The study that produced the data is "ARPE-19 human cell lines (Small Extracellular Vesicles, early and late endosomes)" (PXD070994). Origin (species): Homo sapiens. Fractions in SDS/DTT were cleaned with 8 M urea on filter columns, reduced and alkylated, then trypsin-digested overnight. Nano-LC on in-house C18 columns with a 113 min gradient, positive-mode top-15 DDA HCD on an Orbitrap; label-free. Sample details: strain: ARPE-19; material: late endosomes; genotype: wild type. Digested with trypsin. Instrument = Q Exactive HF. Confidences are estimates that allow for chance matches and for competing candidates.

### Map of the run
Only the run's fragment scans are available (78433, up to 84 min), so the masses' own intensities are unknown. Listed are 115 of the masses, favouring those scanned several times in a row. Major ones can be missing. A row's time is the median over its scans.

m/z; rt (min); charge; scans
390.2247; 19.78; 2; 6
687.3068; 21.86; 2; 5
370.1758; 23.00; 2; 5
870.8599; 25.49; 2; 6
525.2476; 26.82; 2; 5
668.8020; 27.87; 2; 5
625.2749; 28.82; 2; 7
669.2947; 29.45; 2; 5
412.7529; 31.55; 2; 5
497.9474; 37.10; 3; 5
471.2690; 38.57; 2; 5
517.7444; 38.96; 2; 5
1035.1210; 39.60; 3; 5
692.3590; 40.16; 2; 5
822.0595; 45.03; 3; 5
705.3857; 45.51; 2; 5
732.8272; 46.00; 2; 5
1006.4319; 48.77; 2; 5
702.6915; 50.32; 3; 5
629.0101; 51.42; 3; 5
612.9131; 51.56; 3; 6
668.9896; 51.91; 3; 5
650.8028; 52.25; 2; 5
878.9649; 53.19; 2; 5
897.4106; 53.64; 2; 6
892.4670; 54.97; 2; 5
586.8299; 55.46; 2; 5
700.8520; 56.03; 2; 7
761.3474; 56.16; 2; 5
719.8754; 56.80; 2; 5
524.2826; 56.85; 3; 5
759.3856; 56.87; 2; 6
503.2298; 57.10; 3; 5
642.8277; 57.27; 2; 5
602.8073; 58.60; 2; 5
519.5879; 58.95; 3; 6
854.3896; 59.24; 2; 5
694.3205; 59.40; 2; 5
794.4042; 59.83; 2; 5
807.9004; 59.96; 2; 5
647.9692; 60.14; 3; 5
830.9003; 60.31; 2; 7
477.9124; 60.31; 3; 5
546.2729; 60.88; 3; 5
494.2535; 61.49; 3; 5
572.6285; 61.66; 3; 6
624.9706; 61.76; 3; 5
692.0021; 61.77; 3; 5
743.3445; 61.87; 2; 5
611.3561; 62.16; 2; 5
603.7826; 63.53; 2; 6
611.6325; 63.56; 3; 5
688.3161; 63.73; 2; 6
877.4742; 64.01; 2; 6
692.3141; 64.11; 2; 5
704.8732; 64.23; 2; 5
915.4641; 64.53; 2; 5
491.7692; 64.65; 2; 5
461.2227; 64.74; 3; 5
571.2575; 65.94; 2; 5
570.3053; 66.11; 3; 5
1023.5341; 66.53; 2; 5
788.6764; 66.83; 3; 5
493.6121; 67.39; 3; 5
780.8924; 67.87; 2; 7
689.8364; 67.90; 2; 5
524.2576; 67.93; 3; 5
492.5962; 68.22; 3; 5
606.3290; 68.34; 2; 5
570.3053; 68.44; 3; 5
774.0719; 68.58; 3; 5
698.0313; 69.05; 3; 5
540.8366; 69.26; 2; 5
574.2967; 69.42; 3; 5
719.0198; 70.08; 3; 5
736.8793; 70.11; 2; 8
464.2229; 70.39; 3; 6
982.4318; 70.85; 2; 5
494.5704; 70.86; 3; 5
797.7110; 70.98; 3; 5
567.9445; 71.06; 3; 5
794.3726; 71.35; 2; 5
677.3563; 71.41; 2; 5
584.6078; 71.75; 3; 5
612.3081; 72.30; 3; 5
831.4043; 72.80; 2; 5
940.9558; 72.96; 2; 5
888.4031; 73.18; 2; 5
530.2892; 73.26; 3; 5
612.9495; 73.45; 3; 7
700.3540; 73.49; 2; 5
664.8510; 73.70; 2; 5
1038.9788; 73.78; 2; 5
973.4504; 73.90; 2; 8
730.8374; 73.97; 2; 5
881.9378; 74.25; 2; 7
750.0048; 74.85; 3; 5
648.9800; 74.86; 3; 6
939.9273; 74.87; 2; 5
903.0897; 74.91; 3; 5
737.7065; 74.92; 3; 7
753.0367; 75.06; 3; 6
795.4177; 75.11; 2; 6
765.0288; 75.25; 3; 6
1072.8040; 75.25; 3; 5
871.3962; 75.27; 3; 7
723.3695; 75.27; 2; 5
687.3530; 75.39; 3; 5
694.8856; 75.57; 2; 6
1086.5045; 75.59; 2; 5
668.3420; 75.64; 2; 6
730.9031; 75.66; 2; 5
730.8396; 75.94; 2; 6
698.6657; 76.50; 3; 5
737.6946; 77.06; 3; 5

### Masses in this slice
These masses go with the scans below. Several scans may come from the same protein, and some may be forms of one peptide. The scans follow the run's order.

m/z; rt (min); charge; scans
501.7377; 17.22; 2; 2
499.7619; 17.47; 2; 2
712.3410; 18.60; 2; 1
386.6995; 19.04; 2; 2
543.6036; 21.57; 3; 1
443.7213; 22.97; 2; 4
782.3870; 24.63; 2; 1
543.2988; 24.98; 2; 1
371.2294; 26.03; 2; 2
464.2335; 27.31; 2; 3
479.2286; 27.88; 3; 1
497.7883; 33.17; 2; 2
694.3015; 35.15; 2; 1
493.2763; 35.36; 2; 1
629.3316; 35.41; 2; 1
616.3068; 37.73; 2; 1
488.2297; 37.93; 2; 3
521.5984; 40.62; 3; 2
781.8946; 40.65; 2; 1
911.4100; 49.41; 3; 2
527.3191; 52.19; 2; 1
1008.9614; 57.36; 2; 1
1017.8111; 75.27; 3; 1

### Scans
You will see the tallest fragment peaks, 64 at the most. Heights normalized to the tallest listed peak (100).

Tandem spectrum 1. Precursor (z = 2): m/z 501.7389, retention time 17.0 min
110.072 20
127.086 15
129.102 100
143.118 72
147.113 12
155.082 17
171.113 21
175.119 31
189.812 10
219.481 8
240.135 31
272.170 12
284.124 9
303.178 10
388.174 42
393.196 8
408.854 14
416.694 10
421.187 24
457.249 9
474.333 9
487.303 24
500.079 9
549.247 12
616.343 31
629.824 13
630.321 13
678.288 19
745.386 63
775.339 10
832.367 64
Match: AVGPEQGGC[Carbamidomethyl]K
P(correct): 0.99
Ion assignments:
y1-H2O	129.102
a2	143.118
y1	147.113
b2	171.113
int. GPE	284.124
y7^2	388.174
y4	421.187
y5	549.247
y6	678.288
y7	775.339
y8	832.367

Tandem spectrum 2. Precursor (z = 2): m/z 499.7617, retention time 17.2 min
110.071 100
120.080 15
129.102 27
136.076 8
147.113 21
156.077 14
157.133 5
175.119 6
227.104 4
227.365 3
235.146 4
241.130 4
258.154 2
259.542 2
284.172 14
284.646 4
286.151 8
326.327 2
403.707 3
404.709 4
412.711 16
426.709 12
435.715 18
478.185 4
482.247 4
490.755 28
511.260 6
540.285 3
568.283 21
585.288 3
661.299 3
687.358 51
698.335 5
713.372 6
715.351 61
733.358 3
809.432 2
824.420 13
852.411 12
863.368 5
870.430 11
Match: REPQGFHK
P(correct): 0.98
Ion assignments:
H immonium	110.071
F immonium	120.080
y1-H2O	129.102
y1	147.113
int. EP	227.104
a2	258.154
y2	284.172
b5^2	284.646
b2	286.151
b7^2	426.709
precursor-H2O^2	490.755
b4	511.260
a5	540.285
b5	568.283
a6	687.358
y6	713.372
b6	715.351
a7	824.420
b7	852.411

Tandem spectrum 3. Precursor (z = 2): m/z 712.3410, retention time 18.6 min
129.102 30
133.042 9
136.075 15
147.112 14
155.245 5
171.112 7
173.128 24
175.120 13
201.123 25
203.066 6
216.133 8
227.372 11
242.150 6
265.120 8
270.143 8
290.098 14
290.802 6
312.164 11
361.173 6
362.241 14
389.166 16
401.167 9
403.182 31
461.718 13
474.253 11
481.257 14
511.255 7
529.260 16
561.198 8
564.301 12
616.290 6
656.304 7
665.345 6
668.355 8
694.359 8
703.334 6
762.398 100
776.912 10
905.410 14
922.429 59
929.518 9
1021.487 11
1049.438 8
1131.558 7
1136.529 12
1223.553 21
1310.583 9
Match: LSSDVC[Carbamidomethyl]PTSDKSK
P(correct): 0.99
Ion assignments:
y1-H2O	129.102
C(cam) immonium	133.042
y1	147.112
a2	173.128
b2	201.123
int. SD	203.066
y2-H2O	216.133
b3-H2O	270.143
int. SSD	290.098
y3	362.241
int. SSDV	389.166
int. PTSD	401.167
b4	403.182
y8^2	461.718
y9^2	511.255
int. PTSDK	529.260
y5	564.301
int. PTSDKS	616.290
y6	665.345
precursor-H2O^2	703.334
y7	762.398
y8-NH3	905.410
y8	922.429
y9	1021.487
y10	1136.529
y11	1223.553
y12	1310.583

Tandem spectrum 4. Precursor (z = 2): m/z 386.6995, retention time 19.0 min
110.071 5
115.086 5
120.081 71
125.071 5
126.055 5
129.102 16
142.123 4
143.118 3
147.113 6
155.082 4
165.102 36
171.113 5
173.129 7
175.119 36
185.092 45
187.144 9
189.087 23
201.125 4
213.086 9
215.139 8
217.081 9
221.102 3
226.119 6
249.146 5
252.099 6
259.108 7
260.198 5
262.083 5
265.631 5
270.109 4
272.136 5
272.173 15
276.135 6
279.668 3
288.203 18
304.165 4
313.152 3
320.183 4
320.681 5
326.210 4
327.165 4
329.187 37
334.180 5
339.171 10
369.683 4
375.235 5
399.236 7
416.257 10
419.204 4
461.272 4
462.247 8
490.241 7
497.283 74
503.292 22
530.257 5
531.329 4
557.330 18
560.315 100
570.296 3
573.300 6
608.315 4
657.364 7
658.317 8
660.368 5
Match: DPGSQLR
P(correct): 0.99
Ion assignments:
y1	175.119
a2	185.092
b2	213.086
b3-H2O	252.099
b3	270.109
y2	288.203
y6-H2O^2	320.183
y6-NH3^2	320.681
y6^2	329.187
y3-NH3	399.236
y3	416.257
y4	503.292
y5	560.315
y6	657.364

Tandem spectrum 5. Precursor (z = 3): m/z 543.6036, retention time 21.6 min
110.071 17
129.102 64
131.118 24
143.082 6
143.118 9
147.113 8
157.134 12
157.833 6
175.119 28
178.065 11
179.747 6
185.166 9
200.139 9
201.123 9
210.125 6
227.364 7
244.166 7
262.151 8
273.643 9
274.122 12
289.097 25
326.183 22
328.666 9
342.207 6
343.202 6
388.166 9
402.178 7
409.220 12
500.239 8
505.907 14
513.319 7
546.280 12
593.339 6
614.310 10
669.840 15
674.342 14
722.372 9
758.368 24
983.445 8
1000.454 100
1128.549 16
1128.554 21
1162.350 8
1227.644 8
Match: IC[Carbamidomethyl]QVKPNDQHFSR
P(correct): 0.99
Ion assignments:
H immonium	110.071
y1	175.119
y2	262.151
y4^2	273.643
b2	274.122
int. C[Carbamidomethyl]Q	289.097
y5-H2O^2	328.666
int. C[Carbamidomethyl]QV	388.166
b3	402.178
y3	409.220
y12^3	505.907
y4	546.280
y10^2	614.310
y11-NH3^2	669.840
y5	674.342
y12^2	758.368
y8-NH3	983.445
y8	1000.454
y9	1128.554
y10	1227.644

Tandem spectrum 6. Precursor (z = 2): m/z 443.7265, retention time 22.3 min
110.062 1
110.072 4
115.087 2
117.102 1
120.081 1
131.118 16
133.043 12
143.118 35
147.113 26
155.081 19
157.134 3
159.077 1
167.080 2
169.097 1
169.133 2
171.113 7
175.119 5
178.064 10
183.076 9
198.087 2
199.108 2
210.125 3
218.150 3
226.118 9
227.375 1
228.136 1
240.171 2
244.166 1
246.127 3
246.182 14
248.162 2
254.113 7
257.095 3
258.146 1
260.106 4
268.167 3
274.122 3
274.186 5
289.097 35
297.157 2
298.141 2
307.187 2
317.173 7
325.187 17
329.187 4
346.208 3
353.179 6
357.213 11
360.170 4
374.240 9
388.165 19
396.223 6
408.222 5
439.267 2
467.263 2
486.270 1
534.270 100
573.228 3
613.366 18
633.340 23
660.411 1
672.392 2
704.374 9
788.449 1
Match: [Gln->pyro-Glu]-QAAVC[Carbamidomethyl]QVK
P(correct): 0.99
Ion assignments:
C(cam) immonium	133.043
int. AV-CO	143.118
y1	147.113
a2	155.081
int. AV	171.113
b2	183.076
a3	226.118
int. QV	228.136
y2	246.182
b3	254.113
int. VC[Carbamidomethyl]	260.106
int. C[Carbamidomethyl]Q	289.097
y5^2	317.173
a4	325.187
b4	353.179
y3-NH3	357.213
y3	374.240
int. VC[Carbamidomethyl]Q	388.165
y4	534.270
y5	633.340
y6	704.374

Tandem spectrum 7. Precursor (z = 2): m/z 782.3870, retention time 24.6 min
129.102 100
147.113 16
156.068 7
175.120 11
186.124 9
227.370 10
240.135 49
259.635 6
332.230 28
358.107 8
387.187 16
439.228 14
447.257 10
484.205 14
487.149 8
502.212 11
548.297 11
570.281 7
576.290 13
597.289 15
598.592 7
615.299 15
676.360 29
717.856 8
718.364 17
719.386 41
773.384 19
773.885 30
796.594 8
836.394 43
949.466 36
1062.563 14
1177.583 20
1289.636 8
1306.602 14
Match: EKEDLLC[Carbamidomethyl]GATDGKK
P(correct): 0.99
Ion assignments:
y1-H2O	129.102
y1	147.113
int. GK	186.124
b2-H2O	240.135
y3	332.230
b3	387.187
y4	447.257
b4-H2O	484.205
b4	502.212
y5	548.297
b5-H2O	597.289
b5	615.299
y7	676.360
y13^2	717.856
precursor-H2O^2	773.384
precursor-NH3^2	773.885
y8	836.394
y9	949.466
y10	1062.563
y11	1177.583

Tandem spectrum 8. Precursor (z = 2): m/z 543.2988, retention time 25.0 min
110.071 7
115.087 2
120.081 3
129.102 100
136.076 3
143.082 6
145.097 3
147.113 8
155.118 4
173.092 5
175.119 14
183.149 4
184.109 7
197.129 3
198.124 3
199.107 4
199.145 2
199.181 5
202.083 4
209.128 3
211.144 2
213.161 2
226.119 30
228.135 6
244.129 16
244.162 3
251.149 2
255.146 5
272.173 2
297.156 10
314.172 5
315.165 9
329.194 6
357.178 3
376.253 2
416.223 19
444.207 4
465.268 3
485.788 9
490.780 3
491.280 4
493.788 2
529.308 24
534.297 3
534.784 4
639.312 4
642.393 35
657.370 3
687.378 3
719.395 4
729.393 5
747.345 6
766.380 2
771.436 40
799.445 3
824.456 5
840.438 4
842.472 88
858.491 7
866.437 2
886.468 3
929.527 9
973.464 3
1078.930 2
Match: DKAELISGPR
P(correct): 0.99
Ion assignments:
y1	175.119
b2-H2O	226.119
b2	244.129
y2-NH3	255.146
y2	272.173
b3-H2O	297.156
int. AEL	314.172
b3	315.165
y3	329.194
y4	416.223
b4	444.207
y9^2	485.788
y5	529.308
precursor-H2O^2	534.297
precursor-NH3^2	534.784
y6	642.393
y7	771.436
y8-H2O	824.456
y8	842.472

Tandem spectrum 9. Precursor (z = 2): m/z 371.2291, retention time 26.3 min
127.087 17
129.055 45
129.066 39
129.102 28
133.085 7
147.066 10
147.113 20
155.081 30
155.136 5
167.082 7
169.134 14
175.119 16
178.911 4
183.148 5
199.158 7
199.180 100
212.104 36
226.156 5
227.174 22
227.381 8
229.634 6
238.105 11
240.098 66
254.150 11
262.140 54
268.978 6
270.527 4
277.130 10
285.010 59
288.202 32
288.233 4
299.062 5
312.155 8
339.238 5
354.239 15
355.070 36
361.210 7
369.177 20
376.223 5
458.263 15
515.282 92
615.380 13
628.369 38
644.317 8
Match: LLGPVDK
P(correct): 0.99
Ion assignments:
y1-H2O	129.102
y1	147.113
a2	199.180
b2	227.174
y4^2	229.634
int. GPV	254.150
y2	262.140
int. PVD	312.155
y3	361.210
int. GPVD	369.177
y4	458.263
y5	515.282
y6	628.369

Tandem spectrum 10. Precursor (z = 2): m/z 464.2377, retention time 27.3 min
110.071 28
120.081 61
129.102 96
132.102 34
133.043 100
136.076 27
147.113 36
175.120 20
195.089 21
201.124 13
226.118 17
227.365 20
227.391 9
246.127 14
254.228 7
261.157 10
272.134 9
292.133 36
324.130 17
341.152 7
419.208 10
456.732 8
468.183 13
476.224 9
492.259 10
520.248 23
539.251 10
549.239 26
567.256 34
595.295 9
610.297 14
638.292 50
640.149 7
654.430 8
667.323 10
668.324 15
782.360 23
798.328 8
Match: RDFTFNK
P(correct): 0.95
Ion assignments:
F immonium	120.081
y1-H2O	129.102
y1	147.113
y2	261.157
b2	272.134
b3	419.208
a4	492.259
b4	520.248
b5	667.323

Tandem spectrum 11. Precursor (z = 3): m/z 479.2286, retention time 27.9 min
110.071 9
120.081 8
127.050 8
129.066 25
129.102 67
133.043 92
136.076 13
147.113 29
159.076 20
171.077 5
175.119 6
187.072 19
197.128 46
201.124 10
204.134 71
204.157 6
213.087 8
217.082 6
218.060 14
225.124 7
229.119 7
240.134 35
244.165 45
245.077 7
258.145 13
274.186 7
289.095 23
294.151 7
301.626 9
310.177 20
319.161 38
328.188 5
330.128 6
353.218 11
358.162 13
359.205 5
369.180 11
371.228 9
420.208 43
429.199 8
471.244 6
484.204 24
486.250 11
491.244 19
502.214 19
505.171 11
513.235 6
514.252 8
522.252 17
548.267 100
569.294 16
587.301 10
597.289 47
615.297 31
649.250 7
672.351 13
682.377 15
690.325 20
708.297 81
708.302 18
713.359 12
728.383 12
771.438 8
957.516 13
Compared with scan 7, this peptide measures about 128.10 Da lighter. The peaks in common include scan 7's b4, b5 and y1. Moved by the same mass: scan 7's y3 to 204.134 (y2 here), y4 to 319.161 (y3 here), y5 to 420.208 (y4 here), y7 to 548.267 (y6 here), y8 to 708.297 (y7 here).
Match: EKEDLLC[Carbamidomethyl]GATDGK
P(correct): 0.99
Ion assignments:
int. GA	129.066
y1-H2O	129.102
C(cam) immonium	133.043
y1	147.113
int. DL-CO	201.124
y2	204.134
int. TD	217.082
int. C[Carbamidomethyl]G	218.060
int. DL	229.119
b2-H2O	240.134
int. ED	245.077
b2	258.145
int. C[Carbamidomethyl]GA	289.095
y3	319.161
int. EDL	358.162
b3-H2O	369.180
y4	420.208
int. EDLL	471.244
b4-H2O	484.204
y5	491.244
b4	502.214
y6	548.267
a5	587.301
b5-H2O	597.289
b5	615.297
y7	708.297
b6	728.383

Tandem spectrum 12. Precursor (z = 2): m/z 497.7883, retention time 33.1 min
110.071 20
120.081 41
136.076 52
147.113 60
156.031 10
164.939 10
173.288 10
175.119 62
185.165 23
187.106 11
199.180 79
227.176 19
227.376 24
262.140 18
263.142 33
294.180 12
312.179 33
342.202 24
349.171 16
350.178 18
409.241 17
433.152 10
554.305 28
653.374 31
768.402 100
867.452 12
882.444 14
Match: LIDVIEHR
P(correct): 0.99
Ion assignments:
H immonium	110.071
y1	175.119
a2	199.180
b2	227.176
y2	312.179
b3	342.202
y4	554.305
y5	653.374
y6	768.402

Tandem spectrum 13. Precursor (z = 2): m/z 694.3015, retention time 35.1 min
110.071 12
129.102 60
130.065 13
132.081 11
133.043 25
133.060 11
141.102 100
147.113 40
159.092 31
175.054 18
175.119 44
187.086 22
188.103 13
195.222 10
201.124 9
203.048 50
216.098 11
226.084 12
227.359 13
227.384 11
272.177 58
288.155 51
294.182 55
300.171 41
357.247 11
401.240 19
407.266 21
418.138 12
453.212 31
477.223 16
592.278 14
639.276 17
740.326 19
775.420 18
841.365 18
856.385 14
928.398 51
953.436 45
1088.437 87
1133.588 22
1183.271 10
Match: LWC[Carbamidomethyl]STTADYDR
P(correct): 0.99
Ion assignments:
C(cam) immonium	133.043
W immonium	159.092
y1	175.119
a2	272.177
b2	300.171
y3	453.212
y5	639.276
y6	740.326
y7	841.365
y8	928.398
y9	1088.437

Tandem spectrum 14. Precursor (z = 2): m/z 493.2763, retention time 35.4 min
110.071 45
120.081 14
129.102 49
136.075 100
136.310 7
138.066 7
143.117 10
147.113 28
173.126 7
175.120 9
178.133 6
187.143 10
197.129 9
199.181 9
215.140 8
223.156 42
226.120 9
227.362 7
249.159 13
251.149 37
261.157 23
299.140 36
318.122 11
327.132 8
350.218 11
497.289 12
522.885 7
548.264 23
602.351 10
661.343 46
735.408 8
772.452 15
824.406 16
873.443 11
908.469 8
Match: HLVFIDNK
P(correct): 0.99
Ion assignments:
H immonium	110.071
F immonium	120.081
y1-H2O	129.102
y1	147.113
a2	223.156
b2	251.149
y2	261.157
b3	350.218
b4	497.289
y6	735.408

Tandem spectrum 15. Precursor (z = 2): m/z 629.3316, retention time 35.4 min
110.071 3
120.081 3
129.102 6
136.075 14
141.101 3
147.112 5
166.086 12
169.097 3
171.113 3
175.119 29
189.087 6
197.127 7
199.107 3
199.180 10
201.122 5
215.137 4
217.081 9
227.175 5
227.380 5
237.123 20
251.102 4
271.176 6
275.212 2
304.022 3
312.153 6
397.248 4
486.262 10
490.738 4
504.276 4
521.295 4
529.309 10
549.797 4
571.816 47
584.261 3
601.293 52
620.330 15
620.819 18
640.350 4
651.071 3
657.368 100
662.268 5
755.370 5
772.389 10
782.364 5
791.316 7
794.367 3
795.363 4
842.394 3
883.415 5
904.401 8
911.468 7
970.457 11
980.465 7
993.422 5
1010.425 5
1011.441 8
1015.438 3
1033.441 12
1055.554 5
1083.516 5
Against scan 4, the neutral mass is about 485.26 Da heavier. Shared peaks include that scan's y1 and y6. Moved by the same mass, divided by the ion's charge: that scan's b3 to 755.370 (b7 here), y6^2 to 571.816 (y10^2 here).
Match: DTLRDPGSQLR
P(correct): 0.99
Ion assignments:
y1	175.119
a2	189.087
int. TL-H2O	197.127
int. TL	215.137
b2	217.081
y2-NH3	271.176
b3-H2O	312.153
b4	486.262
y9^2	521.295
y10^2	571.816
b5-NH3	584.261
b5	601.293
precursor-H2O^2	620.330
precursor-NH3^2	620.819
y6-NH3	640.350
y6	657.368
b7	755.370
y7	772.389
b8	842.394
y8-NH3	911.468
b9	970.457

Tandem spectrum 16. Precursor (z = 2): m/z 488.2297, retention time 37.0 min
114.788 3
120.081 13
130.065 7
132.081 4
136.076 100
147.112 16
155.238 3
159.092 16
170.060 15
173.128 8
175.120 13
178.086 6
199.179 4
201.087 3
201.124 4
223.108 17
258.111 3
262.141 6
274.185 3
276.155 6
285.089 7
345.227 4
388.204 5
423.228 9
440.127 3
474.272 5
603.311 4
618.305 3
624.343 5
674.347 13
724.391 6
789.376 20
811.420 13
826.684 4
Match: WDAEELGR
P(correct): 0.99
Ion assignments:
W immonium	159.092
y1	175.120
y3	345.227
y4	474.272
y5	603.311
y6	674.347
y7	789.376

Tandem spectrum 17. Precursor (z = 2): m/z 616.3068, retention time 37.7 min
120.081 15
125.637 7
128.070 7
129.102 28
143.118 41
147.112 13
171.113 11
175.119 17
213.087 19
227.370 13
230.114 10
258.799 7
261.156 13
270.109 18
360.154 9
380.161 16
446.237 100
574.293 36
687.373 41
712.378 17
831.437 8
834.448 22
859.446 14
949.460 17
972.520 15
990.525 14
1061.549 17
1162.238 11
Match: AGGPDFLQPSSR
P(correct): 0.99
Ion assignments:
F immonium	120.081
y1	175.119
int. PD	213.087
int. GPD	270.109
int. PDF	360.154
b5-H2O	380.161
y4	446.237
y5	574.293
y6	687.373
y7	834.448
y8	949.460

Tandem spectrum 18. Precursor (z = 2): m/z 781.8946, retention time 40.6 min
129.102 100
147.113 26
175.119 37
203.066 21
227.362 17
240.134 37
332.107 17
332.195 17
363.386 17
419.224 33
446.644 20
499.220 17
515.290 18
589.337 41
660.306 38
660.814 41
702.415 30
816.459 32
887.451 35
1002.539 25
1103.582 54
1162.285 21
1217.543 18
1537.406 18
Match: SDEKTWNLGLSNAK
P(correct): 0.99
Ion assignments:
y1-H2O	129.102
y1	147.113
b2	203.066
b3	332.107
y3	332.195
y4	419.224
y5-NH3	515.290
y6	589.337
y7	702.415
y8	816.459
y9	1002.539
y10	1103.582

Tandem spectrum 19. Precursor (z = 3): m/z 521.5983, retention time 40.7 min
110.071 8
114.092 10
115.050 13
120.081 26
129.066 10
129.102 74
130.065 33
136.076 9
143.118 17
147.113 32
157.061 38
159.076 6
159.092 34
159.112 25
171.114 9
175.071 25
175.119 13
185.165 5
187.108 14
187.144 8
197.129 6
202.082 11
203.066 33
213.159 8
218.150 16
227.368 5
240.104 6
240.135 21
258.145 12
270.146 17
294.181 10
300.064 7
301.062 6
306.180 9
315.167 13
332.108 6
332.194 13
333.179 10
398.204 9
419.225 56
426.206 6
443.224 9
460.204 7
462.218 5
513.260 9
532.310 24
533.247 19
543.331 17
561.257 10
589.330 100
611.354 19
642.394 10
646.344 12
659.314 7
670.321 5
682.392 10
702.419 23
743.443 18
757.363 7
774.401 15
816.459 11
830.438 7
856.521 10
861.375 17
The same neutral mass as scan 18, in a different charge state and at about the same time. Shared peaks include that scan's b2, b3, y1, y3, y4, y6, y7 and y8.
Match: SDEKTWNLGLSNAK
P(correct): 0.99
Ion assignments:
y1-H2O	129.102
int. LG-CO	143.118
y1	147.113
W immonium	159.092
int. LG	171.114
a2	175.071
int. SN	202.082
b2	203.066
y2	218.150
y5-NH3^2	258.145
y3-NH3	315.167
b3	332.108
y3	332.194
y4	419.225
b4	460.204
y5	532.310
b5	561.257
y6	589.330
y7	702.419
y8	816.459
b7	861.375

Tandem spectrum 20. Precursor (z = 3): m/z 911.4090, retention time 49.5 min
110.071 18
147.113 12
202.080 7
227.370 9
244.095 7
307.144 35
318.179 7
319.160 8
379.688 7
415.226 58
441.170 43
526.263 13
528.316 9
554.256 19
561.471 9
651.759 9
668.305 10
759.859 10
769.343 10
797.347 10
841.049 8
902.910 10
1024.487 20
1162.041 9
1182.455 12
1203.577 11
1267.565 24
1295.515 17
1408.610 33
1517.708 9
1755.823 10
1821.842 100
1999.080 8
Match: NDQLC[Carbamidomethyl]LC[Carbamidomethyl]YDLLEC[Carbamidomethyl]LPERGYGDK picked at isotope +1
P(correct): 0.35
Ion assignments:
y1	147.113
a2	202.080
y3	319.160
b9	1182.455
b10	1295.515
b11	1408.610

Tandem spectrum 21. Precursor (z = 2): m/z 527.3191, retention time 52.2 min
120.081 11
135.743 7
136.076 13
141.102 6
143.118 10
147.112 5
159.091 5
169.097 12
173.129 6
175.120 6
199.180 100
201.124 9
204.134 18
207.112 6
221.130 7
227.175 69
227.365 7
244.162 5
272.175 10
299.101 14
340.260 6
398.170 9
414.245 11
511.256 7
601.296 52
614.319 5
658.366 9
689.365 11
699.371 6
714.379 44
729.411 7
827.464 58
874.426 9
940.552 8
Match: LLLPTPSQGK
P(correct): 0.99
Ion assignments:
y1	147.112
a2	199.180
y2	204.134
b2	227.175
b3	340.260
y7	714.379
y8	827.464
y9	940.552

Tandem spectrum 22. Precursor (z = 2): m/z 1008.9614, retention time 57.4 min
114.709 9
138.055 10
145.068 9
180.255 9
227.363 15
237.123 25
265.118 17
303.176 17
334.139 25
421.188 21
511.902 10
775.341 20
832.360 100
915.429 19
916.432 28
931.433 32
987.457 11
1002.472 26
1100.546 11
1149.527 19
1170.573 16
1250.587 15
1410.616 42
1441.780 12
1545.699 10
Against scan 1, the neutral mass is about 1014.45 Da heavier. Recurring here: scan 1's y4, y7 and y8.
Match: TYSVGVC[Carbamidomethyl]TFAVGPEQGGC[Carbamidomethyl]K
P(correct): 0.99
Ion assignments:
a2	237.123
b2	265.118
b3-H2O	334.139
y4	421.188
y7	775.341
y8	832.360
y9	931.433
y10	1002.472
y11	1149.527
y12	1250.587
y13	1410.616

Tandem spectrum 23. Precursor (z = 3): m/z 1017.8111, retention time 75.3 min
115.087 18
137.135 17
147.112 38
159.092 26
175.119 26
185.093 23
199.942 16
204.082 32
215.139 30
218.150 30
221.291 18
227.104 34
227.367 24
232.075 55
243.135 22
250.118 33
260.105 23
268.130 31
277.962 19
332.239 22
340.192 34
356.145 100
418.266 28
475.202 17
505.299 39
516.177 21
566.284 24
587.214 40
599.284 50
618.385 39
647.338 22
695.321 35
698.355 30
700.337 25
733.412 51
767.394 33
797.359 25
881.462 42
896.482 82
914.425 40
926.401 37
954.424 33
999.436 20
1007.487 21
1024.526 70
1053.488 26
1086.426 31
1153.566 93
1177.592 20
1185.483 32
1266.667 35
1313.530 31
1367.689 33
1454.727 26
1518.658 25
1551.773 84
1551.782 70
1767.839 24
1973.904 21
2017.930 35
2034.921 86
Match: AC[Carbamidomethyl]PEEPLEC[Carbamidomethyl]VVTDPSTLEQYDLSSLAK
P(correct): 0.99
Ion assignments:
y1	147.112
int. PS	185.093
a2	204.082
int. TL	215.139
y2	218.150
int. PE	227.104
b2	232.075
int. LE	243.135
int. C[Carbamidomethyl]V	260.105
int. PEE	356.145
y4	418.266
y5	505.299
int. C[Carbamidomethyl]PEE	516.177
int. PEEPL	566.284
b5	587.214
int. PLEC[Carbamidomethyl]V	599.284
y6	618.385
int. PEEPLE	695.321
int. PLEC[Carbamidomethyl]VV	698.355
y7	733.412
y14-H2O^2	767.394
b7	797.359
y8	896.482
b8	926.401
y9-NH3	1007.487
y9	1024.526
b9	1086.426
y10	1153.566
b10	1185.483
y11	1266.667
y12	1367.689
y13	1454.727
y14	1551.782
y16	1767.839

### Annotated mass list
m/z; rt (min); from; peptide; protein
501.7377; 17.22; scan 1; AVGPEQGGC[Carbamidomethyl]K; IGF2R
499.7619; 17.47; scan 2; REPQGFHK; IGF2R
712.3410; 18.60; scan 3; LSSDVC[Carbamidomethyl]PTSDKSK; IGF2R
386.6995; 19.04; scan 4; DPGSQLR; IGF2R
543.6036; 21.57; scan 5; IC[Carbamidomethyl]QVKPNDQHFSR; IGF2R
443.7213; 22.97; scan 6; [Gln->pyro-Glu]-QAAVC[Carbamidomethyl]QVK; IGF2R
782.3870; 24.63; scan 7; EKEDLLC[Carbamidomethyl]GATDGKK; IGF2R
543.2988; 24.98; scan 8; DKAELISGPR; GGCX
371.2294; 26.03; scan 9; LLGPVDK; VSIR
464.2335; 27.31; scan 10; RDFTFNK; GAA
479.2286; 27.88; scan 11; EKEDLLC[Carbamidomethyl]GATDGK; IGF2R
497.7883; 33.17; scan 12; LIDVIEHR; GASK1B
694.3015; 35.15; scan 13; LWC[Carbamidomethyl]STTADYDR; IGF2R
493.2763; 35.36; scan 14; HLVFIDNK; GASK1B
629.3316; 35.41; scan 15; DTLRDPGSQLR; IGF2R
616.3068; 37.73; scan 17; AGGPDFLQPSSR; GASK1B
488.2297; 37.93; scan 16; WDAEELGR; NBAS
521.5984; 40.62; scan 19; SDEKTWNLGLSNAK; IGF2R
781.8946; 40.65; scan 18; SDEKTWNLGLSNAK; IGF2R
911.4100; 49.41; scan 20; NDQLC[Carbamidomethyl]LC[Carbamidomethyl]YDLLEC[Carbamidomethyl]LPERGYGDK picked at isotope +1 (only a guess); NBAS, if the peptide is right
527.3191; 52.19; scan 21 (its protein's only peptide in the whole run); LLLPTPSQGK; CENPM (rests on one peptide)
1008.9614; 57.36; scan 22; TYSVGVC[Carbamidomethyl]TFAVGPEQGGC[Carbamidomethyl]K; IGF2R
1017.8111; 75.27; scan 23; AC[Carbamidomethyl]PEEPLEC[Carbamidomethyl]VVTDPSTLEQYDLSSLAK; IGF2R

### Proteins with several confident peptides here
- Scans 1, 2, 3, 4, 5, 6, 7, 11, 13, 15, 18, 19, 22 and 23: 13 peptides of Cation-independent mannose-6-phosphate receptor (IGF2R, P11717). These scans cover residues 216-226, 378-385, 469-482, 684-697, 759-785, 1265-1277, 1286-1293, 1833-1851, 1925-1935 and 2193-2205 of its 2491 residues.
- Scans 12, 14 and 17: 3 peptides of Golgi-associated kinase 1B (GASK1B, Q6UWH4). These scans cover residues 190-201, 424-431 and 492-499 of its 519 residues.